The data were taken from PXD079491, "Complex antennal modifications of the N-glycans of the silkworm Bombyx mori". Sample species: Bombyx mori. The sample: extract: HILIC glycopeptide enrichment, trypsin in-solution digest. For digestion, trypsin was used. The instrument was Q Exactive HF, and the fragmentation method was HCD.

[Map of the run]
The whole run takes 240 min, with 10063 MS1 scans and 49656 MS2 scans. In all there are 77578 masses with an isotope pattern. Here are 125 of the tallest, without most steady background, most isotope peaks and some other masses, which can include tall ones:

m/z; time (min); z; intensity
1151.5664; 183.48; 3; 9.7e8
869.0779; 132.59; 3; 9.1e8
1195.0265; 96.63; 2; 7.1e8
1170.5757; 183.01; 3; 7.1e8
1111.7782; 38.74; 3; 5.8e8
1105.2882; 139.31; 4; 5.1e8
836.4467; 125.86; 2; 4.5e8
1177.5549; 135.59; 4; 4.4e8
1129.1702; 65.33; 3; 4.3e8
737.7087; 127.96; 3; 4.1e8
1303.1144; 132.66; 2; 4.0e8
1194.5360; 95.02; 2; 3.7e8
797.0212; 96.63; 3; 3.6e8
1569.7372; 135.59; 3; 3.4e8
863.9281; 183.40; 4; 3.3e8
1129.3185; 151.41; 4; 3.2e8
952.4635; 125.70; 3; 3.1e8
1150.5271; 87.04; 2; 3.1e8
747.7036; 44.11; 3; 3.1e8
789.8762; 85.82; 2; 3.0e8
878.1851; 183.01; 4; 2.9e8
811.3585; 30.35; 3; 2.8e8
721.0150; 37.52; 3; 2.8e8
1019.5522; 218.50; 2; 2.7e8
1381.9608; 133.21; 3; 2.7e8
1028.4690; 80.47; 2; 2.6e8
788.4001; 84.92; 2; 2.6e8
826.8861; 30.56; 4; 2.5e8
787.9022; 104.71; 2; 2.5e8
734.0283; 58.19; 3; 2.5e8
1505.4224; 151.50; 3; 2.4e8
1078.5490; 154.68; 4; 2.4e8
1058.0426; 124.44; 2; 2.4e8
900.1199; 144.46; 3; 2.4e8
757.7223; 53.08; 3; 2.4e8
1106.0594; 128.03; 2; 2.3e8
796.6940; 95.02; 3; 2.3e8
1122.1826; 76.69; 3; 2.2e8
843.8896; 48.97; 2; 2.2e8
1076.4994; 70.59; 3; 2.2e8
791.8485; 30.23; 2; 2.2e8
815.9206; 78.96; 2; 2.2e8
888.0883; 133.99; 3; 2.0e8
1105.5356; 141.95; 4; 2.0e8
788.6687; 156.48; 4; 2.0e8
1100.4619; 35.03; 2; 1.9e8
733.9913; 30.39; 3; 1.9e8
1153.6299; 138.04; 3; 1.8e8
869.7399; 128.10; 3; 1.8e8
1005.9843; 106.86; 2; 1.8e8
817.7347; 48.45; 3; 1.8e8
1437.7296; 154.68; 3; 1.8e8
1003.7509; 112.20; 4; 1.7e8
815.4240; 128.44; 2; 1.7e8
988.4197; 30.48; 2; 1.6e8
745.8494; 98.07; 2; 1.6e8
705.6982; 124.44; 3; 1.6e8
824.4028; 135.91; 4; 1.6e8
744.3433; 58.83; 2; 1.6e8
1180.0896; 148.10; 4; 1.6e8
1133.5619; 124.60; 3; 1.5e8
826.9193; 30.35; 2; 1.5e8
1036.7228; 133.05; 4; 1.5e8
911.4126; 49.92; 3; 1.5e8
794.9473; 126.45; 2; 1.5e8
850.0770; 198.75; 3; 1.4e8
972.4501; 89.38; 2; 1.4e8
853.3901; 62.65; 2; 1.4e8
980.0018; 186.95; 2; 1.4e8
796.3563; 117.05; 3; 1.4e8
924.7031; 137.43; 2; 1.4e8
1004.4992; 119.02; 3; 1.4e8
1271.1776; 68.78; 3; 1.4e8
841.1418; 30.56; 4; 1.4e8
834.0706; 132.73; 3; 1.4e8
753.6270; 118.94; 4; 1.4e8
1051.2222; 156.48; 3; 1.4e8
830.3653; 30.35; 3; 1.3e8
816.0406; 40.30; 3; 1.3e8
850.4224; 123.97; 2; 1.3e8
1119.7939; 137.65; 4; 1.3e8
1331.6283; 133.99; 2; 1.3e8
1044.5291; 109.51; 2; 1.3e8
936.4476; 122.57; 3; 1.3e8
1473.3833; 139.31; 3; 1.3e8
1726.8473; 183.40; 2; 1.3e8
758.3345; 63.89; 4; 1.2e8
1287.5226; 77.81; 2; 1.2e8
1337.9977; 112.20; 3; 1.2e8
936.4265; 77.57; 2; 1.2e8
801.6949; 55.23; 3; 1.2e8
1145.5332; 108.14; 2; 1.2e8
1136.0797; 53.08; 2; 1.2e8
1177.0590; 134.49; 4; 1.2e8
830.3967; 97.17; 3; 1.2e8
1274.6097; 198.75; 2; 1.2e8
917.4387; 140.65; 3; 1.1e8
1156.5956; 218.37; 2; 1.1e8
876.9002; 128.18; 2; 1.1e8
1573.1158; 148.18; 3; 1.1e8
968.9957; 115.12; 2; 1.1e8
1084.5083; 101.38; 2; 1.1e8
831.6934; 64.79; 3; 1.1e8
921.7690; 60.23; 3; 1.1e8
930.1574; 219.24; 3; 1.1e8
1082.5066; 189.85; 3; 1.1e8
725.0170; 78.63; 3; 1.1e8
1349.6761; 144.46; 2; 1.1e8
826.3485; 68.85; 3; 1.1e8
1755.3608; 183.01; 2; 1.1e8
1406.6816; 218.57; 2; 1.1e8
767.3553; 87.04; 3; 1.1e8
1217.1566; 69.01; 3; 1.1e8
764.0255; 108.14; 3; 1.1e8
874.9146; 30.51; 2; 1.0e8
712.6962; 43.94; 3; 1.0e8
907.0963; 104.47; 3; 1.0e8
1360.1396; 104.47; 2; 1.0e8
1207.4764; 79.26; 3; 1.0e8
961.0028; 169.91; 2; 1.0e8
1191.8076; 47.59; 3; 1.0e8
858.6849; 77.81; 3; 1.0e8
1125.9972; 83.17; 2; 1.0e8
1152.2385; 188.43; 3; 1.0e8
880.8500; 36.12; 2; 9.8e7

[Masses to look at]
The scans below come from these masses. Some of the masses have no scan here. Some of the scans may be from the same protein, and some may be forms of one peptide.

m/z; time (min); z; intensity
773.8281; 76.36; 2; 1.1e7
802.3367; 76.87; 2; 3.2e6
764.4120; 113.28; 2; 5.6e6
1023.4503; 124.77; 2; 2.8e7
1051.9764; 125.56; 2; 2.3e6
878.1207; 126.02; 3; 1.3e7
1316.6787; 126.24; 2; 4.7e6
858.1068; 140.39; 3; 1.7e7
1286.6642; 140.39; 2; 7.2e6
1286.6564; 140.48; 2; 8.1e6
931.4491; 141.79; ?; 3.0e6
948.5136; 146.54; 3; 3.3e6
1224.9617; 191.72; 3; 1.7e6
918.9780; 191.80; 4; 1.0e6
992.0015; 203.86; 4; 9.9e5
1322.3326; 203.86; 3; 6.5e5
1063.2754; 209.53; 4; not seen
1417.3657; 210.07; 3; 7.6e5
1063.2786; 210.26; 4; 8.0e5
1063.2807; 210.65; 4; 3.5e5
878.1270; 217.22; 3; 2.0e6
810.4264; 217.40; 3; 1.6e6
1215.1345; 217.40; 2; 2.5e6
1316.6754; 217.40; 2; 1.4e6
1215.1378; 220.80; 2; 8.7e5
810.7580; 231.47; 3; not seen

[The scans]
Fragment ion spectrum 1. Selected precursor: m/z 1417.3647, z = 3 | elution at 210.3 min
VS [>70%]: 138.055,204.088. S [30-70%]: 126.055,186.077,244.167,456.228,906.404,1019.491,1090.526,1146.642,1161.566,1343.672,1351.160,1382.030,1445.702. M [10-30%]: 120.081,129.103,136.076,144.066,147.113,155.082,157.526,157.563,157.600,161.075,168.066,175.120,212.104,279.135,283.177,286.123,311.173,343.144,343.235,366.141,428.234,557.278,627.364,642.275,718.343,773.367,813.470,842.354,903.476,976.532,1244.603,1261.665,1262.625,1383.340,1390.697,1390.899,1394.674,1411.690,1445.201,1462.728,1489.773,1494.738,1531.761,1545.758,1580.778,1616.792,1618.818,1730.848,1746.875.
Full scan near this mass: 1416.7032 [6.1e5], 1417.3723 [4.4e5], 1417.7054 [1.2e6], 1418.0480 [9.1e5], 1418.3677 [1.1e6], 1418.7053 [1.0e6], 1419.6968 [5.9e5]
Potential peptides: {"(+57.02)-MPGITSFDLAATVTSPGGVSEDAEIQEVEDGLYSVHFVPK": "70%"}
From: Filamin-A (A0A8R2R6K0), if the peptide is right
Assigned peaks:
Imm-F	120.081
y_1-H2O+	129.103
Imm-Y	136.076
y_1+	147.113
int(PG)	155.082
a_1+	161.075
int(PGG)	212.104
y_2+	244.167
b_2+	286.123
int(PGGV)	311.173
b_3+	343.144
y_3+	343.235
a_4+	428.234
b_4+	456.228
b_5+	557.278
y_5+	627.364
b_7-H2O+	773.367
y_7+	813.470
b_8+	906.404
y_8+	976.532
b_9+	1019.491
b_10+	1090.526
y_10+	1146.642
b_11+	1161.566
b_12-H2O+	1244.603
y_11+	1261.665
b_12+	1262.625
b_13-H2O+	1343.672
y_25++	1351.160
y_12+	1390.697
y_26++	1394.674
p-NH3+++	1411.690
y_27++	1445.201
y_27++ M+1	1445.702
b_14+	1462.728
y_13+	1489.773
y_28++	1494.738
b_15-H2O+	1531.761
y_30++	1580.778
y_14+	1618.818
y_15+	1746.875

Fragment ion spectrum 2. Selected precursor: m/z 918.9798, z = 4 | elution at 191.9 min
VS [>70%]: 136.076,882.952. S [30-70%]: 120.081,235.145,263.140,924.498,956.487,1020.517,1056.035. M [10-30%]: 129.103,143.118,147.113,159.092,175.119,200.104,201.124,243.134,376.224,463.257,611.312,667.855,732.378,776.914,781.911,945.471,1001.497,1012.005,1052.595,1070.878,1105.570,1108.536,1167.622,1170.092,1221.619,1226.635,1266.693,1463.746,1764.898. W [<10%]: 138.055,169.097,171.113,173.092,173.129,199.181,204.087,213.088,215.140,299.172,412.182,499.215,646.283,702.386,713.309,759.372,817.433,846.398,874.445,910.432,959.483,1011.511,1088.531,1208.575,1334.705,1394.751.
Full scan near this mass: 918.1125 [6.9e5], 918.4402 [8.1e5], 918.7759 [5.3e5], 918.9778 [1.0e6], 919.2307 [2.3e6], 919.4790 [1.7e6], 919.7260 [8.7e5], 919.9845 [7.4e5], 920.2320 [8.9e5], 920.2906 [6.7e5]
Potential peptides: {"VYISPAAGDAYLLEVAQFPDSAQVDKPTQFYIR": "99%"}
From: Filamin-A (A0A8R2R6K0)
Assigned peaks:
Imm-F	120.081
Imm-Y	136.076
int(VA-CO)	143.118
int(PA)	169.097
int(VA)	171.113
int(IS-CO)	173.129
y_1+	175.119
int(AQ)	200.104
int(IS)	201.124
int(PD)	213.088
int(LE-CO)	215.140
a_2+	235.145
int(LE)	243.134
b_2+	263.140
int(VAQ)	299.172
b_3+	376.224
int(PAAGD)	412.182
b_4+	463.257
int(PDSAQ)	499.215
b_7+	702.386
y_13++	776.914
y_15++	882.952
y_7+	924.498
b_10+	945.471
y_16++	956.487
y_17-H2O++	1011.511
y_17-NH3++	1012.005
y_17++	1020.517
y_8+	1052.595
y_18++	1056.035
y_29+++	1070.878
y_19++	1105.570
b_11+	1108.536
y_9+	1167.622
y_20++	1170.092
b_12+	1221.619
y_21++	1226.635
y_10+	1266.693
b_13+	1334.705
y_11+	1394.751
b_14+	1463.746
y_15+	1764.898

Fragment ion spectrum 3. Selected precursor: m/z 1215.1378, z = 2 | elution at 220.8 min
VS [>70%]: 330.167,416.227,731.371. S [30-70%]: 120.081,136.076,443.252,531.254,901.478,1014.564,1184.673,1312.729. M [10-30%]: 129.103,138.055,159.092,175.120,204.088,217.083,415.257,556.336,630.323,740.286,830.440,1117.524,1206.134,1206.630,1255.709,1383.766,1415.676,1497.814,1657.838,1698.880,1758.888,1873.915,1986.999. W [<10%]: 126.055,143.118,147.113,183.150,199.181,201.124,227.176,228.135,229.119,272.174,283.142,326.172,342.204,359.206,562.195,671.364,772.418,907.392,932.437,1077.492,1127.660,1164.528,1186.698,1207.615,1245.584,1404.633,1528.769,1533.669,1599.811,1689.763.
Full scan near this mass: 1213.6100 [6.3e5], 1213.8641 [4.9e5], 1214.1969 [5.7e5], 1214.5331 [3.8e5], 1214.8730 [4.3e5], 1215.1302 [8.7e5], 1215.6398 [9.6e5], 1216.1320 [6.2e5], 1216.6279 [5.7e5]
Potential peptides: {"TDLIIDTC(+57.02)NAGAGILAVTVDGPSR": "99%"}
From: Filamin-A (A0A8R2R6K0)
Assigned peaks:
y_1+	175.120
int(LI-CO)	199.181
int(VT)	201.124
b_2+	217.083
int(LI)	227.176
int(DL)	229.119
b_3+	330.167
int(DLI)	342.204
y_3+	359.206
a_4+	415.257
y_4+	416.227
b_4+	443.252
y_5+	531.254
b_5+	556.336
y_6+	630.323
b_6+	671.364
y_7+	731.371
b_7+	772.418
y_8+	830.440
y_9+	901.478
b_8+	932.437
y_10+	1014.564
b_10+	1117.524
y_12+	1184.673
b_12+	1245.584
y_13+	1255.709
y_14+	1312.729
y_15+	1383.766
y_16+	1497.814
b_15+	1528.769
b_16+	1599.811
y_17+	1657.838
b_17+	1698.880
y_18+	1758.888
y_19+	1873.915
y_20+	1986.999

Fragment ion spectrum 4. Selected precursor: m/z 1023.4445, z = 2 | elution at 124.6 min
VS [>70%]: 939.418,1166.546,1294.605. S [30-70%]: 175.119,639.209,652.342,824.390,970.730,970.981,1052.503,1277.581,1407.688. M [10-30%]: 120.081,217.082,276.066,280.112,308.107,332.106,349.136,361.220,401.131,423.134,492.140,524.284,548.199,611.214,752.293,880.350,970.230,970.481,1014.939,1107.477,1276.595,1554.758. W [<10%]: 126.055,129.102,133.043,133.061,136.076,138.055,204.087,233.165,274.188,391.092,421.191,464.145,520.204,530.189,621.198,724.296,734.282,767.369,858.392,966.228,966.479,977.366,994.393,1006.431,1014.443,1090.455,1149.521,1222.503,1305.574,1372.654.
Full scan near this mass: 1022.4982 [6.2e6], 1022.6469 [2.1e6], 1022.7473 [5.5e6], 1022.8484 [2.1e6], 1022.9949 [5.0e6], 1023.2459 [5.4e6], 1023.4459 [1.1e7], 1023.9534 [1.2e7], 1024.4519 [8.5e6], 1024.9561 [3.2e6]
Potential peptides: {"TDDC(+57.02)FIQNIDGDQYSVR": "99%"}
From: Filamin-A (A0A8R2R6K0)
Assigned peaks:
Imm-F	120.081
Imm-C(cam)	133.043
Imm-Y	136.076
y_1+	175.119
b_2+	217.082
y_2+	274.188
int(DC(+57.02))	276.066
int(C(+57.02)F-CO)	280.112
int(C(+57.02)F)	308.107
b_3+	332.106
y_3+	361.220
int(DDC(+57.02))	391.092
int(C(+57.02)FI)	421.191
int(DC(+57.02)F)	423.134
a_4+	464.145
b_4+	492.140
y_4+	524.284
a_5+	611.214
b_5-H2O+	621.198
b_5+	639.209
y_5+	652.342
a_6+	724.296
b_6-H2O+	734.282
b_6+	752.293
y_6+	767.369
y_7+	824.390
b_7+	880.350
y_8+	939.418
b_8-NH3+	977.366
b_8+	994.393
p-H2O++	1014.443
p-NH3++	1014.939
y_9+	1052.503
b_9-NH3+	1090.455
b_9+	1107.477
y_10-NH3+	1149.521
y_10+	1166.546
b_10+	1222.503
y_11-H2O+	1276.595
y_11-NH3+	1277.581
y_11+	1294.605
y_12+	1407.688
y_13+	1554.758

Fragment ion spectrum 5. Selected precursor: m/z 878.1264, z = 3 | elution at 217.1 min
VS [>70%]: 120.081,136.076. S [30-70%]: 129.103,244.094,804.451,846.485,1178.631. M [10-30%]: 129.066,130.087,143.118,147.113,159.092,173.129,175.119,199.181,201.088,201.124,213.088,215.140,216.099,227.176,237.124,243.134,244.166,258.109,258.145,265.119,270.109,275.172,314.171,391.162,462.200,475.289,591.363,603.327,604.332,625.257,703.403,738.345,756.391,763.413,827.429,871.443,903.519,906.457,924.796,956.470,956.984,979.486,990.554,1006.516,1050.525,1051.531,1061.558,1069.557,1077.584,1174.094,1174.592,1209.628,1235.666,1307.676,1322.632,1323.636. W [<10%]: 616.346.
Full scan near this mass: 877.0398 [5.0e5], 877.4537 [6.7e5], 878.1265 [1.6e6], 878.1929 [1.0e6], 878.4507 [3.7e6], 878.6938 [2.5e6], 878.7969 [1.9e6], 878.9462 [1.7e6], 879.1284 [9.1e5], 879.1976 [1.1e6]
Potential peptides: {"IEATGGNLAEIGAQETSSVTVETVQK": "99%"}
From: Filamin-A (A0A8R2R6K0)
Assigned peaks:
y_1-H2O+	129.103
y_1-NH3+	130.087
y_1+	147.113
a_2+	215.140
int(TGG)	216.099
b_2+	243.134
y_2-NH3+	258.145
y_2+	275.172
b_3+	314.171
y_4+	475.289
y_5+	604.332
y_6+	703.403
b_8+	756.391
y_7+	804.451
b_9+	827.429
y_8+	903.519
b_10+	956.470
y_9+	990.554
b_11+	1069.557
y_10+	1077.584
y_11+	1178.631
y_12+	1307.676

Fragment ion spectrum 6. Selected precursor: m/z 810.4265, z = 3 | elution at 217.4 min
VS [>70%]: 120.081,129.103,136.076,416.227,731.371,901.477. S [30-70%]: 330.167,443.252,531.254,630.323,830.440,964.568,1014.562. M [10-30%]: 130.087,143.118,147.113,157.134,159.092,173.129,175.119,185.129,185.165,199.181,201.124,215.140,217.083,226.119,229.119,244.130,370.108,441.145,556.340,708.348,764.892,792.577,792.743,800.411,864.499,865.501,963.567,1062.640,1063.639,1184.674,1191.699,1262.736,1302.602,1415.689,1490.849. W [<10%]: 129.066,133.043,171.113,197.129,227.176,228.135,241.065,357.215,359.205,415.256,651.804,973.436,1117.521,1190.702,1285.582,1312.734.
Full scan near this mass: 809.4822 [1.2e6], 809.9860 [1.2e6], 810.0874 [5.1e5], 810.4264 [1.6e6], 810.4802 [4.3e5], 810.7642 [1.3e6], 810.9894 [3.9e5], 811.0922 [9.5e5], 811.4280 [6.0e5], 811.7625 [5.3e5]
Same neutral mass as scan 3, in a different charge state, but 3 min earlier. Recurring here: that scan's y_5+, y_6+, y_7+, y_8+, y_9+, y_10+, y_12+ and y_14+.
Potential peptides: {"TDLIIDTC(+57.02)NAGAGILAVTVDGPSR": "99%"}
From: Filamin-A (A0A8R2R6K0)
Assigned peaks:
int(AG)	129.066
Imm-C(cam)	133.043
int(GI-CO)	143.118
int(LA-CO)	157.134
int(GI)	171.113
int(VT-CO)	173.129
y_1+	175.119
int(LA)	185.129
int(LI-CO)	199.181
int(VT)	201.124
b_2+	217.083
int(LI)	227.176
int(DL)	229.119
b_3+	330.167
y_3+	359.205
a_4+	415.256
y_4+	416.227
b_4+	443.252
y_5+	531.254
b_5+	556.340
y_6+	630.323
y_7+	731.371
y_8+	830.440
y_9+	901.477
y_10+	1014.562
b_10+	1117.521
y_12+	1184.674
b_13-NH3+	1285.582
b_13+	1302.602
y_14+	1312.734
b_14+	1415.689

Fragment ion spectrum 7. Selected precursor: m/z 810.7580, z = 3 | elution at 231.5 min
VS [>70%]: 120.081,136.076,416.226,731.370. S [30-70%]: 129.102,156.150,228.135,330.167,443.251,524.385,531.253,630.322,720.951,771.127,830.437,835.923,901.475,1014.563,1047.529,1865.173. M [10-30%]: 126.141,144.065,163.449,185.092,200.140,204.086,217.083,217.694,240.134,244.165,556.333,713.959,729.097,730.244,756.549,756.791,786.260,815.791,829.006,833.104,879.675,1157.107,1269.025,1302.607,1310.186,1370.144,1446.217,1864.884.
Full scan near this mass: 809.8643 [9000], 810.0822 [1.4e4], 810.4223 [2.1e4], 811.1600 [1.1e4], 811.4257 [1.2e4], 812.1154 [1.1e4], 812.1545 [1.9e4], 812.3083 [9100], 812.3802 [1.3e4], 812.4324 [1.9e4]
Potential peptides: {"TDLIIDTC(+57.02)NAGAGILAVTVDGPSR isolated at M+1": "98%"}
From: Filamin-A (A0A8R2R6K0)
Assigned peaks:
b_2+	217.083
b_3+	330.167
y_4+	416.226
b_4+	443.251
y_5+	531.253
b_5+	556.333
y_6+	630.322
y_7+	731.370
y_8+	830.437
y_9+	901.475
y_10+	1014.563
b_13+	1302.607

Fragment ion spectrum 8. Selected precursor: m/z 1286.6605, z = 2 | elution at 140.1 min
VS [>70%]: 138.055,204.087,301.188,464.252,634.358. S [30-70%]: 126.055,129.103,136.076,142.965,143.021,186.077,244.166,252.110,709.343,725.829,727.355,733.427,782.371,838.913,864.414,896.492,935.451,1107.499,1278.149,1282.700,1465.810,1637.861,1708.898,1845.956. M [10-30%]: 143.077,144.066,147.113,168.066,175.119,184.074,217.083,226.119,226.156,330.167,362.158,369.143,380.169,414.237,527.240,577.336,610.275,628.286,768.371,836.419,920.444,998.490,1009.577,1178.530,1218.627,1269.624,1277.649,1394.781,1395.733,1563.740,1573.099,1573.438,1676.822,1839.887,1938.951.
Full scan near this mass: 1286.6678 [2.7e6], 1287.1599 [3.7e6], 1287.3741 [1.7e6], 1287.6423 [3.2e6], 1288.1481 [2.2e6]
Potential peptides: {"HNQFTVHAGDAGTNILYVGIYGPK": "99%"}
From: Filamin-A (A0A8R2R6K0)
Assigned peaks:
y_1-H2O+	129.103
Imm-Y	136.076
y_1+	147.113
y_2-H2O+	226.156
y_2+	244.166
b_2+	252.110
y_3+	301.188
b_3-H2O+	362.158
b_3+	380.169
y_4+	464.252
b_4+	527.240
y_5+	577.336
b_5-H2O+	610.275
b_5+	628.286
y_6+	634.358
b_6-H2O+	709.343
b_14++	725.829
b_6+	727.355
y_7+	733.427
b_15++	782.371
a_7+	836.419
b_16++	838.913
b_7+	864.414
y_8+	896.492
b_17++	920.444
b_8+	935.451
b_19++	998.490
y_9+	1009.577
b_10+	1107.499
b_11+	1178.530
p-H2O++	1277.649
p-NH3++	1278.149
y_13+	1394.781
y_14+	1465.810
b_15+	1563.740
y_16+	1637.861
b_16+	1676.822
y_17+	1708.898
b_17+	1839.887
y_18+	1845.956
b_18+	1938.951

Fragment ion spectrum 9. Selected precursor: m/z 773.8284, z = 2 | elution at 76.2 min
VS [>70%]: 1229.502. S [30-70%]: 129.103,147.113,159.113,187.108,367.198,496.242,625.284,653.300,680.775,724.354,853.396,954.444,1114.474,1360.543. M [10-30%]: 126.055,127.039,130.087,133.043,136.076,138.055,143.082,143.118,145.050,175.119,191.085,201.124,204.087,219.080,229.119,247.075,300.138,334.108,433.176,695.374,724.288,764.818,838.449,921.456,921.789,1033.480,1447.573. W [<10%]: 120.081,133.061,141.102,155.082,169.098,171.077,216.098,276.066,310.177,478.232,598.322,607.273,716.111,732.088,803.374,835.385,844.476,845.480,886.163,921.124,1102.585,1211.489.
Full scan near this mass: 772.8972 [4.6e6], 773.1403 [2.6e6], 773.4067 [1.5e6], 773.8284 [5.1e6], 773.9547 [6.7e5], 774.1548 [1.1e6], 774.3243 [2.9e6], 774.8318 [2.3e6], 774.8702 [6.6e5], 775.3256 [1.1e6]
Potential peptides: {"VSMDC(+57.02)TEVEEGYK": "99%"}
From: Filamin-A (A0A8R2R6K0)
Assigned peaks:
y_1-H2O+	129.103
y_1-NH3+	130.087
Imm-C(cam)	133.043
Imm-Y	136.076
y_1+	147.113
a_2+	159.113
b_2-H2O+	169.098
b_2+	187.108
int(SM-CO)	191.085
int(EV-CO)	201.124
int(SM)	219.080
int(EV)	229.119
int(MD)	247.075
int(DC(+57.02))	276.066
b_3-H2O+	300.138
y_2+	310.177
int(SMD)	334.108
y_3+	367.198
b_4+	433.176
y_4-H2O+	478.232
y_4+	496.242
y_5-H2O+	607.273
y_5+	625.284
y_11++	680.775
y_12++	724.288
y_6+	724.354
p-H2O++	764.818
y_7-H2O+	835.385
y_7+	853.396
y_8+	954.444
y_9+	1114.474
y_10-H2O+	1211.489
y_10+	1229.502
y_11+	1360.543
y_12+	1447.573

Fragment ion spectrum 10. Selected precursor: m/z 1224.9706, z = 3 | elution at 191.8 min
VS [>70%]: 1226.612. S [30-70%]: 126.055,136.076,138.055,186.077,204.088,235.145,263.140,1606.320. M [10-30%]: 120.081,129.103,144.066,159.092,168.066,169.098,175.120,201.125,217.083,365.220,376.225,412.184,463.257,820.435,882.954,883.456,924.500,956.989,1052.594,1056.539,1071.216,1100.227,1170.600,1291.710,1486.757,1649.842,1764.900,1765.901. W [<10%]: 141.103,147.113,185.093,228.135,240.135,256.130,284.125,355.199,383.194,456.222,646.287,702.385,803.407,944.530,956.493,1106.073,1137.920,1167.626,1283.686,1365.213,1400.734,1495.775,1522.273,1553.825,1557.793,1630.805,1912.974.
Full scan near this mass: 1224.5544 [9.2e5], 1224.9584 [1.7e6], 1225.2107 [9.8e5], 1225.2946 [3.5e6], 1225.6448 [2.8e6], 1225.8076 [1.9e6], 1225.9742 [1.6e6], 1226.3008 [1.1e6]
The same neutral mass as scan 2, at another charge and at about the same time. Recurring here: scan 2's b_7+, y_1+, y_7+, y_8+, y_9+, y_15+, y_15++ and y_16++.
Potential peptides: {"VYISPAAGDAYLLEVAQFPDSAQVDKPTQFYIR": "90%"}
From: Filamin-A (A0A8R2R6K0)
Assigned peaks:
Imm-F	120.081
Imm-Y	136.076
y_1+	175.120
a_2+	235.145
int(PAA)	240.135
int(SPA)	256.130
b_2+	263.140
b_3+	376.225
int(PAAGD)	412.184
b_4+	463.257
b_7+	702.385
y_15++	882.954
y_15++ M+1	883.456
y_7+	924.500
y_16++	956.493
y_16++ M+1	956.989
y_8+	1052.594
y_9+	1167.626
y_14-H2O+	1649.842
y_15+	1764.900
y_15+ M+1	1765.901

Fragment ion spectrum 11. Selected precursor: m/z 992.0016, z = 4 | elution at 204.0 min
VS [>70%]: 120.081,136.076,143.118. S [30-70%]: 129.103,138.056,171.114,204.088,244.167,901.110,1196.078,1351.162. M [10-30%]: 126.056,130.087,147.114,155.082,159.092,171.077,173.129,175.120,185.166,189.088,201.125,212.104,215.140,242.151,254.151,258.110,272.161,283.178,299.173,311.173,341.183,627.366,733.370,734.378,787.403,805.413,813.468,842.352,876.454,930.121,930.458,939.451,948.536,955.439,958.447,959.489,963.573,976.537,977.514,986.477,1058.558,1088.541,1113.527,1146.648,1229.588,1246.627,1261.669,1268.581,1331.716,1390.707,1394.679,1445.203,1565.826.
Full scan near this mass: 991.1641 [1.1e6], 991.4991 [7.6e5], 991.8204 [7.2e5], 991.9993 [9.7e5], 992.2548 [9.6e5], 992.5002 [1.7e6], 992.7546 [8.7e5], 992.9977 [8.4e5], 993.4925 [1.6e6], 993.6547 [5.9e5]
Potential peptides: {"GITSFDLAATVTSPGGVSEDAEIQEVEDGLYSVHFVPK": "90%"}
From: Filamin-A (A0A8R2R6K0)
Assigned peaks:
Imm-F	120.081
y_1-H2O+	129.103
y_1-NH3+	130.087
Imm-Y	136.076
a_2+	143.118
y_1+	147.114
int(PG)	155.082
int(TS-H2O)	171.077
b_2+	171.114
int(TV-CO)	173.129
int(TS)	189.088
int(TV)	201.125
int(PGG)	212.104
int(IT)	215.140
int(IQ)	242.151
y_2+	244.167
b_3-H2O+	254.151
int(QE)	258.110
b_3+	272.161
int(PGGV)	311.173
b_4-H2O+	341.183
y_5+	627.366
b_7+	734.378
b_8-H2O+	787.403
b_8+	805.413
y_7+	813.468
b_9+	876.454
y_25+++	901.110
y_26+++	930.121
y_26+++ M+1	930.458
b_10-H2O+	959.489
y_8+	976.537
b_11-H2O+	1058.558
y_10+	1146.648
y_21++	1196.078
y_11+	1261.669
y_25++	1351.162
y_12+	1390.707
y_26++	1394.679
y_27++	1445.203

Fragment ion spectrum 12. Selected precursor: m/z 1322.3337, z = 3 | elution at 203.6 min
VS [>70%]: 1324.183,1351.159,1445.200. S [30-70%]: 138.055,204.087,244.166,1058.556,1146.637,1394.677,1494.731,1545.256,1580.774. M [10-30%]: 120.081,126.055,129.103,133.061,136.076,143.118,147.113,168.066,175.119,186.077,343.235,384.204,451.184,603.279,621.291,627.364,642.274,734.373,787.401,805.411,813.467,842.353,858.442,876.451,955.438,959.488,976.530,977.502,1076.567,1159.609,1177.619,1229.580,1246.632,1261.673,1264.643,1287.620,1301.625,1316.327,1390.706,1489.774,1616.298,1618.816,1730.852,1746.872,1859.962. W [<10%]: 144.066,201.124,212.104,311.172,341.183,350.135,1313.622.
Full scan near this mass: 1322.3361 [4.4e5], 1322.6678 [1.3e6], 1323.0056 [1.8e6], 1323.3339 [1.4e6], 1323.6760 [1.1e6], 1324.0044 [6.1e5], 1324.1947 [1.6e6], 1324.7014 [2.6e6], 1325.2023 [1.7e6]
The same neutral mass as scan 11, in a different charge state and at about the same time. Shared peaks include that scan's y_7+, y_8+, y_10+, y_11+, y_12+, y_25++, y_26++ and y_27++.
Potential peptides: {"GITSFDLAATVTSPGGVSEDAEIQEVEDGLYSVHFVPK": "99%"}
From: Filamin-A (A0A8R2R6K0)
Assigned peaks:
Imm-F	120.081
y_1-H2O+	129.103
Imm-Y	136.076
a_2+	143.118
y_1+	147.113
int(TV)	201.124
int(PGG)	212.104
y_2+	244.166
int(PGGV)	311.172
b_4-H2O+	341.183
y_3+	343.235
int(SFD)	350.135
int(VHF)	384.204
int(TSFD)	451.184
b_6-H2O+	603.279
b_6+	621.291
y_5+	627.364
b_7+	734.373
b_8-H2O+	787.401
b_8+	805.411
y_7+	813.467
b_9-H2O+	858.442
b_9+	876.451
b_10-H2O+	959.488
y_8+	976.530
b_10+	977.502
b_11-H2O+	1058.556
b_11+	1076.567
y_10+	1146.637
b_12-H2O+	1159.609
b_12+	1177.619
b_13-H2O+	1246.632
y_11+	1261.673
b_13+	1264.643
p-H2O+++	1316.327
y_25++	1351.159
y_12+	1390.706
y_26++	1394.677
y_27++	1445.200
y_13+	1489.774
y_28++	1494.731
y_29++	1545.256
y_30++	1580.774
y_31++	1616.298
y_14+	1618.816
y_15+	1746.872
y_16+	1859.962

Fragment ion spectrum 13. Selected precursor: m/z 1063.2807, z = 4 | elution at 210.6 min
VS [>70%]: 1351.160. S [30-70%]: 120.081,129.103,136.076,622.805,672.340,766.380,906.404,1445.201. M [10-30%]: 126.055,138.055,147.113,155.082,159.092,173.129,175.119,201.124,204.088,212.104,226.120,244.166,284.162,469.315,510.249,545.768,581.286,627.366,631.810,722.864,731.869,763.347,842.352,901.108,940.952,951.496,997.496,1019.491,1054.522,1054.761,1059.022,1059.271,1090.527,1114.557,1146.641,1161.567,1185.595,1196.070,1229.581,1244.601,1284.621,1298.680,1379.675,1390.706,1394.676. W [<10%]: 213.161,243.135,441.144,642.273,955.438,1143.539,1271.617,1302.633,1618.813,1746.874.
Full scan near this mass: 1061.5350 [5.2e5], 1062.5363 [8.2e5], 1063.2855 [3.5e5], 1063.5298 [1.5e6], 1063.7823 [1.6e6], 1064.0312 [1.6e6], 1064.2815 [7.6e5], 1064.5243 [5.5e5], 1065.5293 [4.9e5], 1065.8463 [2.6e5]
Potential peptides: unknown

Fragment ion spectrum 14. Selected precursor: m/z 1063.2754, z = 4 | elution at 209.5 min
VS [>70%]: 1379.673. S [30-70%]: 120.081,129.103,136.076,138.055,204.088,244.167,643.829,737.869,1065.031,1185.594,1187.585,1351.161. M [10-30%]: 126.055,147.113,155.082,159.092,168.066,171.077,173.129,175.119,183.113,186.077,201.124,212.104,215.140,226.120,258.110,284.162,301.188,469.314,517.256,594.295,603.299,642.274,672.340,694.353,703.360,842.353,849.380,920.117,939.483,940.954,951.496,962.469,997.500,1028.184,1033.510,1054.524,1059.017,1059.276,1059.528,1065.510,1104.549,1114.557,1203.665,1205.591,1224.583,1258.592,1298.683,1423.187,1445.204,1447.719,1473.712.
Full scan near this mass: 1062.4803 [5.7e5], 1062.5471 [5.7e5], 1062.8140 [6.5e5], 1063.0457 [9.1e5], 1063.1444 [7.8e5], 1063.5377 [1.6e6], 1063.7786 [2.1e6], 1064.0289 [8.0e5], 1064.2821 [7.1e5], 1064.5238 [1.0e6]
Potential peptides: {"MPGITSFDLAATVTSPGGVSEDAEIQEVEDGLYSVH(+57.02)FVPK": "30%"}
From: Filamin-A (A0A8R2R6K0), if the peptide is right
Assigned peaks:
Imm-F	120.081
y_1-H2O+	129.103
Imm-Y	136.076
y_1+	147.113
int(PGG)	212.104
y_2+	244.167
b_8+	849.380
y_25+++	920.117
b_9+	962.469
b_10+	1033.510
b_11+	1104.549
b_12-H2O+	1187.585
y_10+	1203.665
b_12+	1205.591
y_21++	1224.583
y_25++	1379.673
y_26++	1423.187
y_12+	1447.719
y_27++	1473.712

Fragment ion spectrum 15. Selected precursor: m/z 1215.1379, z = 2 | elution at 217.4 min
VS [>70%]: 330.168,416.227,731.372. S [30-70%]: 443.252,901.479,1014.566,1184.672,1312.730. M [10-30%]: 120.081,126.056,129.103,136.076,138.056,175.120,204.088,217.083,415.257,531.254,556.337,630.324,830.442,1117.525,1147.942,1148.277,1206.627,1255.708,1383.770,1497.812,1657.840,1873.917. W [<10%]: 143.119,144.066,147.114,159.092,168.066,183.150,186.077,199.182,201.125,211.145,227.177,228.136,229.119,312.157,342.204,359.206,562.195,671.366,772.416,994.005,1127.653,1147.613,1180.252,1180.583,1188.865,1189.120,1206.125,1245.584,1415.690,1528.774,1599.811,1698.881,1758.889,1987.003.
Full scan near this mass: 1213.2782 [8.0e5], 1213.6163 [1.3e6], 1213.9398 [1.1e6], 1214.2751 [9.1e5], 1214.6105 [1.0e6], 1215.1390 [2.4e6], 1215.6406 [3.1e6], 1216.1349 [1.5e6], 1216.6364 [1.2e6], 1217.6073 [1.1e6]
Same precursor as scan 3, but 3 min earlier. Recurring here: scan 3's y_13+, y_14+, y_15+, y_16+, y_17+, y_18+, y_19+ and y_20+.
Potential peptides: {"TDLIIDTC(+57.02)NAGAGILAVTVDGPSR": "99%"}
From: Filamin-A (A0A8R2R6K0)
Assigned peaks:
y_1+	175.120
int(LI-CO)	199.182
int(VT)	201.125
b_2+	217.083
int(LI)	227.177
int(DL)	229.119
b_3-H2O+	312.157
b_3+	330.168
int(DLI)	342.204
y_3+	359.206
a_4+	415.257
y_4+	416.227
b_4+	443.252
y_5+	531.254
b_5+	556.337
y_6+	630.324
b_6+	671.366
y_7+	731.372
b_7+	772.416
y_8+	830.442
y_9+	901.479
y_20++	994.005
y_10+	1014.566
b_10+	1117.525
y_11+	1127.653
y_12+	1184.672
p-H2O++	1206.125
p-H2O++ M+1	1206.627
b_12+	1245.584
y_13+	1255.708
y_14+	1312.730
y_15+	1383.770
b_14+	1415.690
y_16+	1497.812
b_15+	1528.774
b_16+	1599.811
y_17+	1657.840
b_17+	1698.881
y_18+	1758.889
y_19+	1873.917
y_20+	1987.003

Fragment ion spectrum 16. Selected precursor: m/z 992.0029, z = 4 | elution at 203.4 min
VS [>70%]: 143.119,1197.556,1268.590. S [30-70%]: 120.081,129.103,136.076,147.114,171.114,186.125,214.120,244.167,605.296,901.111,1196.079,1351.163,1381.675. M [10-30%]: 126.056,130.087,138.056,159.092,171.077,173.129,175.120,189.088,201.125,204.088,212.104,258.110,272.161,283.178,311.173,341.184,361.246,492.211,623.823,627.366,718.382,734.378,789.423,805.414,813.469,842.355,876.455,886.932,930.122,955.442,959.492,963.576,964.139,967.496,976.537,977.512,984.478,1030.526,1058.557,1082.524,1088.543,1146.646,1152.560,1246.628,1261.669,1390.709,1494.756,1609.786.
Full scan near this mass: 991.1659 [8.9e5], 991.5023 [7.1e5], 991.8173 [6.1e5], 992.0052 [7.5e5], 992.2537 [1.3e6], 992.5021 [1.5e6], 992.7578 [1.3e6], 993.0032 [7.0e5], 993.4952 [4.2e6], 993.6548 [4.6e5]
The same neutral mass as scan 12, at another charge and at about the same time. Recurring here: scan 12's y_2+, y_5+, y_7+, y_8+, y_10+, y_11+, y_12+ and y_25++.
Potential peptides: {"GITSFDLAATVTSPGGVSEDAEIQEVEDGLYSVHFVPK": "99%"}
From: Filamin-A (A0A8R2R6K0)
Assigned peaks:
Imm-F	120.081
y_1-H2O+	129.103
y_1-NH3+	130.087
Imm-Y	136.076
a_2+	143.119
y_1+	147.114
int(TS-H2O)	171.077
b_2+	171.114
int(TV-CO)	173.129
int(TS)	189.088
int(TV)	201.125
int(PGG)	212.104
int(GGV)	214.120
y_2+	244.167
int(QE)	258.110
b_3+	272.161
int(PGGV)	311.173
b_4-H2O+	341.184
y_5+	627.366
b_7+	734.378
b_8+	805.414
y_7+	813.469
b_9+	876.455
y_25+++	901.111
y_26+++	930.122
b_10-H2O+	959.492
y_8+	976.537
b_10+	977.512
y_18++	1030.526
b_11-H2O+	1058.557
y_10+	1146.646
y_20++	1152.560
y_21++	1196.079
b_13-H2O+	1246.628
y_11+	1261.669
y_25++	1351.163
y_12+	1390.709

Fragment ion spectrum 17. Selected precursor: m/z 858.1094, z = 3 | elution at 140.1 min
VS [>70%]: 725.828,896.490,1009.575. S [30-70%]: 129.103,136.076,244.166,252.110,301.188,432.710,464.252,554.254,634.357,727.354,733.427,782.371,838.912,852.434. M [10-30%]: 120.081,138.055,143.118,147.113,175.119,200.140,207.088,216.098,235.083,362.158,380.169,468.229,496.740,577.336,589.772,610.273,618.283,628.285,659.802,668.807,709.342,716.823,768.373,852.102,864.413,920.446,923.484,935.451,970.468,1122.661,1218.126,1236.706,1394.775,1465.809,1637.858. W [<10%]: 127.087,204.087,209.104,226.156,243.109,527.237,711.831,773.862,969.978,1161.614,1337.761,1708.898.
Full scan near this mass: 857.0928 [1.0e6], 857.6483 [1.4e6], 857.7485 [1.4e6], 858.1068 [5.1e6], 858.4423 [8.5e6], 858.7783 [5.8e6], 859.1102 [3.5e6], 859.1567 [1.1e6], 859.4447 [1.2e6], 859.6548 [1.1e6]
Same neutral mass as scan 8, in a different charge state and at about the same time. Shared peaks include that scan's y_6+, y_7+, y_8+, y_9+, y_13+, y_14+, y_16+ and y_17+.
Potential peptides: {"HNQFTVHAGDAGTNILYVGIYGPK": "99%"}
From: Filamin-A (A0A8R2R6K0)
Assigned peaks:
Imm-F	120.081
y_1-H2O+	129.103
Imm-Y	136.076
y_1+	147.113
int(HA)	209.104
int(TN)	216.098
y_2-H2O+	226.156
b_2-NH3+	235.083
int(NQ)	243.109
y_2+	244.166
b_2+	252.110
y_3+	301.188
b_3-H2O+	362.158
b_3+	380.169
b_7++	432.710
y_4+	464.252
b_8++	468.229
b_9++	496.740
b_4+	527.237
b_10++	554.254
y_5+	577.336
b_11++	589.772
b_5-H2O+	610.273
b_12++	618.283
b_5+	628.285
y_6+	634.357
b_13-H2O++	659.802
b_13++	668.807
b_6-H2O+	709.342
b_14-H2O++	716.823
b_14++	725.828
b_6+	727.354
y_7+	733.427
b_15-NH3++	773.862
b_15++	782.371
b_16++	838.912
p-H2O+++	852.102
p-NH3+++	852.434
b_7+	864.413
y_8+	896.490
b_17++	920.446
y_18++	923.484
b_8+	935.451
b_18++	969.978
y_9+	1009.575
y_10+	1122.661
y_23++	1218.126
y_11+	1236.706
y_12+	1337.761
y_13+	1394.775
y_14+	1465.809
y_16+	1637.858
y_17+	1708.898

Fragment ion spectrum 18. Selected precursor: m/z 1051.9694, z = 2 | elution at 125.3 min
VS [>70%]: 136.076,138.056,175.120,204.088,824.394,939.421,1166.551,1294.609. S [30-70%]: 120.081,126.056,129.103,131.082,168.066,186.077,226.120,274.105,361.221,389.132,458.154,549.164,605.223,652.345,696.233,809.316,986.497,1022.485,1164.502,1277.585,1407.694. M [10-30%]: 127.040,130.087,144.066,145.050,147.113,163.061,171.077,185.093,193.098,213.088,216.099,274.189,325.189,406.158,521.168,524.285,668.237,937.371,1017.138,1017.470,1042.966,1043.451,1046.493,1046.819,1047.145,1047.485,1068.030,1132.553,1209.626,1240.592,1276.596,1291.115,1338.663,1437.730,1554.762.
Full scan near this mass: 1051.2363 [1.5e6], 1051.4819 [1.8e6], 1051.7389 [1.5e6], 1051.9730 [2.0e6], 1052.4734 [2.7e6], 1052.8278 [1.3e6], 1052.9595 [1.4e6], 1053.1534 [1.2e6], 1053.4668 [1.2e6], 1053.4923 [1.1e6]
Compared with scan 4, the neutral mass is about 57.05 Da heavier. The peaks in common include scan 4's y_4+, y_5+, y_7+, y_8+, y_10+, y_11+, y_12+ and y_13+. Shifted by that mass: scan 4's b_9+ to 1164.502.
Potential peptides: {"(+57.02)-TDDC(+57.02)FIQNIDGDQYSVR": "70%"}
From: Filamin-A (A0A8R2R6K0), if the peptide is right
Assigned peaks:
Imm-F	120.081
a_1+	131.082
Imm-Y	136.076
y_1+	175.120
b_2+	274.105
y_2+	274.189
y_3+	361.221
b_3+	389.132
a_4+	521.168
y_4+	524.285
b_4+	549.164
y_5+	652.345
a_5+	668.237
b_5+	696.233
b_6+	809.316
y_7+	824.394
b_7+	937.371
y_8+	939.421
p-H2O++	1042.966
p-NH3++	1043.451
b_9+	1164.502
y_10+	1166.551
y_11-H2O+	1276.596
y_11-NH3+	1277.585
y_11+	1294.609
y_12+	1407.694
y_13+	1554.762

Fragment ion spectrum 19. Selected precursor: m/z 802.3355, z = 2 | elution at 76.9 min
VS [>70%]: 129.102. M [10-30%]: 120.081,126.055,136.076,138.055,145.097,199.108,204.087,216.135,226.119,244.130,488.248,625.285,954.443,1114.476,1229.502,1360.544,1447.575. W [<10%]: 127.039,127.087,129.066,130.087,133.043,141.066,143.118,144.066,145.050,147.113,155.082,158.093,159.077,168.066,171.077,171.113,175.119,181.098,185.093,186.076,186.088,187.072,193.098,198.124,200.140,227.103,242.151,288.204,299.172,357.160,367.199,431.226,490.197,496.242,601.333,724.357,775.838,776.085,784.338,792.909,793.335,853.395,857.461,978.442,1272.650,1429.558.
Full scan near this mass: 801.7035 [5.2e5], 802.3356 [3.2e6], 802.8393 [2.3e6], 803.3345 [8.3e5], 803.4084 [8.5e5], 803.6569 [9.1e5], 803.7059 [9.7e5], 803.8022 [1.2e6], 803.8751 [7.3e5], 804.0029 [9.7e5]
Compared with scan 9, this peptide measures about 57.01 Da heavier. Shared peaks include scan 9's y_5+, y_6+, y_7+, y_8+, y_9+, y_10+, y_11+ and y_12+. Moved by the same mass: that scan's b_2+ to 244.130, b_4+ to 490.197.
Potential peptides: {"(+57.02)-VSMDC(+57.02)TEVEEGYK": "85%"}
From: Filamin-A (A0A8R2R6K0)
Assigned peaks:
a_1+	129.102
y_1-NH3+	130.087
Imm-C(cam)	133.043
Imm-Y	136.076
y_1+	147.113
int(EG-CO)	159.077
int(EG)	187.072
a_2+	216.135
b_2-H2O+	226.119
b_2+	244.130
b_3-H2O+	357.160
y_3+	367.199
b_4+	490.197
y_4+	496.242
y_5+	625.285
y_6+	724.357
p-H2O++	793.335
y_7+	853.395
y_8+	954.443
y_9+	1114.476
y_10+	1229.502
y_11+	1360.544
y_12-H2O+	1429.558
y_12+	1447.575

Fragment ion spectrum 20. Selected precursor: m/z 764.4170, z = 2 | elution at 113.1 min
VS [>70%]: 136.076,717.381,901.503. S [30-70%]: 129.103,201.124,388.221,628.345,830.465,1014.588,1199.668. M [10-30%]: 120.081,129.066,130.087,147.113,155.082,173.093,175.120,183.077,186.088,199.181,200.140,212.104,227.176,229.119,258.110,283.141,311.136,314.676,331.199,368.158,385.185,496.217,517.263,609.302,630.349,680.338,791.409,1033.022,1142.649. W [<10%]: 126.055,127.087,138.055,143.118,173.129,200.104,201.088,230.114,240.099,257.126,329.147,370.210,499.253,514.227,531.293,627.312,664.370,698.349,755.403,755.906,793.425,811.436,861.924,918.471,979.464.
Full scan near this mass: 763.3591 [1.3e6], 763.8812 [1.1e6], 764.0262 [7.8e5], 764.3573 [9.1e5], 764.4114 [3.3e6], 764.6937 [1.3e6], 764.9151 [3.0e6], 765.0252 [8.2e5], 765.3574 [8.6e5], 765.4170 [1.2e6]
Potential peptides: {"EAGAGQLAISLEGPSK": "99%"}
From: Filamin-A (A0A8R2R6K0)
Assigned peaks:
int(GP-CO)	127.087
int(AG)	129.066
y_1-H2O+	129.103
y_1-NH3+	130.087
y_1+	147.113
int(GP)	155.082
a_2+	173.093
int(IS-CO)	173.129
b_2-H2O+	183.077
int(GQ)	186.088
int(AGA)	200.104
b_2+	201.088
int(IS)	201.124
a_3+	230.114
b_3-H2O+	240.099
int(AGQ)	257.126
b_3+	258.110
b_4-H2O+	311.136
b_4+	329.147
y_3+	331.199
b_5-H2O+	368.158
y_4-H2O+	370.210
y_4+	388.221
b_6-H2O+	496.217
y_5-H2O+	499.253
b_6+	514.227
y_5+	517.263
b_7-H2O+	609.302
b_7+	627.312
y_6+	630.349
y_14++	664.370
b_8-H2O+	680.338
b_8+	698.349
y_7+	717.381
p-H2O++	755.403
p-H2O++ M+1	755.906
b_9-H2O+	793.425
b_9+	811.436
y_8+	830.465
y_9+	901.503
y_10+	1014.588
y_11+	1142.649
y_12+	1199.668

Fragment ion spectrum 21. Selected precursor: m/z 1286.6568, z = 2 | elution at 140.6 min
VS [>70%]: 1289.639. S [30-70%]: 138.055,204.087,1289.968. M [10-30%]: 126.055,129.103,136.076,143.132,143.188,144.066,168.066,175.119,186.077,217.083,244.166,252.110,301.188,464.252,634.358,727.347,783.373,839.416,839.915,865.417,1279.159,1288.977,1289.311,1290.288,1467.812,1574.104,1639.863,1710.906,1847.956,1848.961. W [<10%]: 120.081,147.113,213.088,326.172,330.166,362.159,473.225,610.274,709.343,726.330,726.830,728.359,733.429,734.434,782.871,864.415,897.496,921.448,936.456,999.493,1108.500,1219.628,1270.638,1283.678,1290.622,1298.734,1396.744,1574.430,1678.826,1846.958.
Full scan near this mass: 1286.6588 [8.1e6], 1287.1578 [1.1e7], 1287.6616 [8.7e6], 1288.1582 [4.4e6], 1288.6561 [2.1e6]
Same neutral mass as scan 17, at another charge and at about the same time. The peaks in common include that scan's b_2+, b_7+, y_1+, y_2+, y_3+, y_4+, y_6+ and y_7+.
Potential peptides: {"HNQFTVHAGDAGTNILYVGIYGPK": "90%"}
From: Filamin-A (A0A8R2R6K0)
Assigned peaks:
Imm-F	120.081
y_1-H2O+	129.103
Imm-Y	136.076
y_1+	147.113
y_2+	244.166
b_2+	252.110
y_3+	301.188
b_3-H2O+	362.159
y_4+	464.252
b_5-H2O+	610.274
y_6+	634.358
b_6-H2O+	709.343
y_7+	733.429
b_7+	864.415

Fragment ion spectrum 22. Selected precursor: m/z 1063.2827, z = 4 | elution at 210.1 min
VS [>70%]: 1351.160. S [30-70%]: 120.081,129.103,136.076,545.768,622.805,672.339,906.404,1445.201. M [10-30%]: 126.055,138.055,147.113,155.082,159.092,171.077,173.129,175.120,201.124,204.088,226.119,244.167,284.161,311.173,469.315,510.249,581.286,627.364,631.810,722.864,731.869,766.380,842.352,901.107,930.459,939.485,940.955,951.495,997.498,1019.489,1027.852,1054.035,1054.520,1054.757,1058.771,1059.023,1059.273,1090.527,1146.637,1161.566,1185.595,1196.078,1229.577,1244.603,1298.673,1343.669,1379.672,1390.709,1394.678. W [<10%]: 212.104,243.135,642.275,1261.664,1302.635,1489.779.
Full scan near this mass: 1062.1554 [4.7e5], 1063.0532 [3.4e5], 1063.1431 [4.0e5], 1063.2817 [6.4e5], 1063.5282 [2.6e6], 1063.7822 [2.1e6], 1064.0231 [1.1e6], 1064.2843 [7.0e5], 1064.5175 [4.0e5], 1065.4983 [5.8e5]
Potential peptides: none found

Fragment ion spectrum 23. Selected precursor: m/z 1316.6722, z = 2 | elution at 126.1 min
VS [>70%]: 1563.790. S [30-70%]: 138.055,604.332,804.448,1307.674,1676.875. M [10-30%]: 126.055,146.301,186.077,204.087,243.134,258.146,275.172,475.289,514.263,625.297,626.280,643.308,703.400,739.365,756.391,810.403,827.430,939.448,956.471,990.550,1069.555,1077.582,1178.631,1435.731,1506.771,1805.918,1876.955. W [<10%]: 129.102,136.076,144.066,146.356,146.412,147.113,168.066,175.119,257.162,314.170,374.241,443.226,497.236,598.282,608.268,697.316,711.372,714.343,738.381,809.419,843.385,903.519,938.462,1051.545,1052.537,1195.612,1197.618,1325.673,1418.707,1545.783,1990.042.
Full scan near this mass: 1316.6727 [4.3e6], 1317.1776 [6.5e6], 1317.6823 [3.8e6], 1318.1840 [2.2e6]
The same neutral mass as scan 5, in a different charge state, but 91 min earlier. The peaks in common include that scan's y_5+, y_6+, y_7+, y_8+, y_9+, y_10+, y_11+ and y_12+.
Potential peptides: {"IEATGGNLAEIGAQETSSVTVETVQK": "99%"}
From: Filamin-A (A0A8R2R6K0)
Assigned peaks:
y_1-H2O+	129.102
y_1+	147.113
b_2+	243.134
y_2-H2O+	257.162
y_2-NH3+	258.146
y_2+	275.172
b_3+	314.170
y_3+	374.241
y_4+	475.289
y_5+	604.332
b_7-H2O+	625.297
b_7-NH3+	626.280
b_7+	643.308
y_6+	703.400
b_8-H2O+	738.381
b_8-NH3+	739.365
b_8+	756.391
y_7+	804.448
b_9-H2O+	809.419
b_9-NH3+	810.403
b_9+	827.430
y_8+	903.519
b_10-H2O+	938.462
b_10-NH3+	939.448
b_10+	956.471
y_9+	990.550
b_11-H2O+	1051.545
y_20++	1052.537
b_11+	1069.555
y_10+	1077.582
y_11+	1178.631
y_24++	1195.612
b_13+	1197.618
y_12+	1307.674
b_14+	1325.673
y_13-NH3+	1418.707
y_13+	1435.731
y_14+	1506.771
y_15-H2O+	1545.783
y_15+	1563.790
y_16+	1676.875
y_17+	1805.918
y_18+	1876.955
y_19+	1990.042

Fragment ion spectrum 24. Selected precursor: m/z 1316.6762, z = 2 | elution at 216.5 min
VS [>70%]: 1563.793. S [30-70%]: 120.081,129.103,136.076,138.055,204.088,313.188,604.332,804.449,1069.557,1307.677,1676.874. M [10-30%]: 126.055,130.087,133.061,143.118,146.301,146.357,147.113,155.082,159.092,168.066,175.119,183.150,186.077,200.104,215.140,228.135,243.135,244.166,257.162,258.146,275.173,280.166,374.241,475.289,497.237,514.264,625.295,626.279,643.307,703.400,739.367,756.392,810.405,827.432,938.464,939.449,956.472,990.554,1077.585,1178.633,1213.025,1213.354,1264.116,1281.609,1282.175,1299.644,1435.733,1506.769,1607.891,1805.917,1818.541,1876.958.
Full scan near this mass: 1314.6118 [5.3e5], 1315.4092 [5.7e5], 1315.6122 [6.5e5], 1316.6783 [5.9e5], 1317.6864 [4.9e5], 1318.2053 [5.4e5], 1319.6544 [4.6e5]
Same precursor as scan 23, but 90 min later. The peaks in common include that scan's y_11+, y_12+, y_13+, y_14+, y_15+, y_16+, y_17+ and y_18+.
Potential peptides: {"IEATGGNLAEIGAQETSSVTVETVQK": "99%"}
From: Filamin-A (A0A8R2R6K0)
Assigned peaks:
y_1-H2O+	129.103
y_1-NH3+	130.087
y_1+	147.113
int(AQ)	200.104
a_2+	215.140
int(NL)	228.135
b_2+	243.135
y_2-H2O+	257.162
y_2-NH3+	258.146
y_2+	275.173
y_3+	374.241
y_4+	475.289
y_5+	604.332
b_7-H2O+	625.295
b_7-NH3+	626.279
b_7+	643.307
y_6+	703.400
b_8-NH3+	739.367
b_8+	756.392
y_7+	804.449
b_9-NH3+	810.405
b_9+	827.432
b_10-H2O+	938.464
b_10-NH3+	939.449
b_10+	956.472
y_9+	990.554
b_11+	1069.557
y_10+	1077.585
y_11+	1178.633
y_12+	1307.677
y_13+	1435.733
y_14+	1506.769
y_15+	1563.793
y_16+	1676.874
y_17+	1805.917
y_18+	1876.958

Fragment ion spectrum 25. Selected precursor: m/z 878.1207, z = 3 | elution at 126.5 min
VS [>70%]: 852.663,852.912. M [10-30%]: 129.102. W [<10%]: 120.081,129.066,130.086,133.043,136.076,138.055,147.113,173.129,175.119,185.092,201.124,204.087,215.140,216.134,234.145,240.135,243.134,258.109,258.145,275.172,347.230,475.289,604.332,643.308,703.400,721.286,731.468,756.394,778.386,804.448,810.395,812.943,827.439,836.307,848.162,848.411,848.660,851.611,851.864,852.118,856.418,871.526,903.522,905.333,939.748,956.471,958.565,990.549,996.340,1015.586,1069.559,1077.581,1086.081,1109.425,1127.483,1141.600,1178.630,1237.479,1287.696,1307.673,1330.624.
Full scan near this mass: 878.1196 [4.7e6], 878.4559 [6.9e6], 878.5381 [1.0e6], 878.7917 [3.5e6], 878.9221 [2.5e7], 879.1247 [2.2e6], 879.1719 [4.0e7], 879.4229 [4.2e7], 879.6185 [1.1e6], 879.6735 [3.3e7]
The same neutral mass as scan 24, in a different charge state, but 90 min earlier. Shared peaks include scan 24's y_4+, y_5+, y_6+, y_7+, y_9+, y_10+, y_11+ and y_12+.
Potential peptides: {"IEATGGNLAEIGAQETSSVTVETVQK": "99%"}
From: Filamin-A (A0A8R2R6K0)
Assigned peaks:
y_1-H2O+	129.102
y_1-NH3+	130.086
y_1+	147.113
a_2+	215.140
b_2+	243.134
y_2-NH3+	258.145
y_2+	275.172
y_4+	475.289
y_5+	604.332
b_7+	643.308
y_6+	703.400
b_8+	756.394
y_7+	804.448
b_9-NH3+	810.395
y_8+	903.522
b_10+	956.471
y_9+	990.549
b_11+	1069.559
y_10+	1077.581
y_11+	1178.630
y_12+	1307.673

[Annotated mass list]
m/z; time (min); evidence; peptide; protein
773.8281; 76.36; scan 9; VSMDC(+57.02)TEVEEGYK; Filamin-A (A0A8R2R6K0)
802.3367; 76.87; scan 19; (+57.02)-VSMDC(+57.02)TEVEEGYK; Filamin-A (A0A8R2R6K0)
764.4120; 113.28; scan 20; EAGAGQLAISLEGPSK; Filamin-A (A0A8R2R6K0)
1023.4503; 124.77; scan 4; TDDC(+57.02)FIQNIDGDQYSVR; Filamin-A (A0A8R2R6K0)
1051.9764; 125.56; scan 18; (+57.02)-TDDC(+57.02)FIQNIDGDQYSVR (uncertain); Filamin-A (A0A8R2R6K0), if the peptide is right
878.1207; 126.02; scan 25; IEATGGNLAEIGAQETSSVTVETVQK; Filamin-A (A0A8R2R6K0)
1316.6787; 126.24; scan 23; IEATGGNLAEIGAQETSSVTVETVQK; Filamin-A (A0A8R2R6K0)
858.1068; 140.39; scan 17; HNQFTVHAGDAGTNILYVGIYGPK; Filamin-A (A0A8R2R6K0)
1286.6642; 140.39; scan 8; HNQFTVHAGDAGTNILYVGIYGPK; Filamin-A (A0A8R2R6K0)
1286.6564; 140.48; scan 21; HNQFTVHAGDAGTNILYVGIYGPK; Filamin-A (A0A8R2R6K0)
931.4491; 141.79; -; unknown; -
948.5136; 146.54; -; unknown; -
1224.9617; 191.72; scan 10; VYISPAAGDAYLLEVAQFPDSAQVDKPTQFYIR; Filamin-A (A0A8R2R6K0)
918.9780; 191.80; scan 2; VYISPAAGDAYLLEVAQFPDSAQVDKPTQFYIR; Filamin-A (A0A8R2R6K0)
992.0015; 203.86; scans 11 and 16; GITSFDLAATVTSPGGVSEDAEIQEVEDGLYSVHFVPK; Filamin-A (A0A8R2R6K0)
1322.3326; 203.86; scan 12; GITSFDLAATVTSPGGVSEDAEIQEVEDGLYSVHFVPK; Filamin-A (A0A8R2R6K0)
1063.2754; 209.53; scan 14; MPGITSFDLAATVTSPGGVSEDAEIQEVEDGLYSVH(+57.02)FVPK (only a guess); Filamin-A (A0A8R2R6K0), if the peptide is right
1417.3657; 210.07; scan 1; (+57.02)-MPGITSFDLAATVTSPGGVSEDAEIQEVEDGLYSVHFVPK (uncertain); Filamin-A (A0A8R2R6K0), if the peptide is right
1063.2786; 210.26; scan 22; unknown; -
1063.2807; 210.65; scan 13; unknown; -
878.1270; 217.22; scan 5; IEATGGNLAEIGAQETSSVTVETVQK; Filamin-A (A0A8R2R6K0)
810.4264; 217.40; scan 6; TDLIIDTC(+57.02)NAGAGILAVTVDGPSR; Filamin-A (A0A8R2R6K0)
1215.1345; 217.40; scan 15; TDLIIDTC(+57.02)NAGAGILAVTVDGPSR; Filamin-A (A0A8R2R6K0)
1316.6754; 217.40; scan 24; IEATGGNLAEIGAQETSSVTVETVQK; Filamin-A (A0A8R2R6K0)
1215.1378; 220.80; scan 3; TDLIIDTC(+57.02)NAGAGILAVTVDGPSR; Filamin-A (A0A8R2R6K0)
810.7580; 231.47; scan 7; TDLIIDTC(+57.02)NAGAGILAVTVDGPSR isolated at M+1; Filamin-A (A0A8R2R6K0)

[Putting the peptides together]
- Scans 2, 3, 4, 5, 6, 7, 8, 9, 10, 11, 12, 15, 16, 17, 19, 20, 21, 23, 24 and 25: 8 peptides of Filamin-A (A0A8R2R6K0). These scans cover residues 424-461, 521-536, 579-611, 630-646, 701-737, 766-791 and 828-851 of its 899 residues. Scans 1, 14 and 18 may belong here too.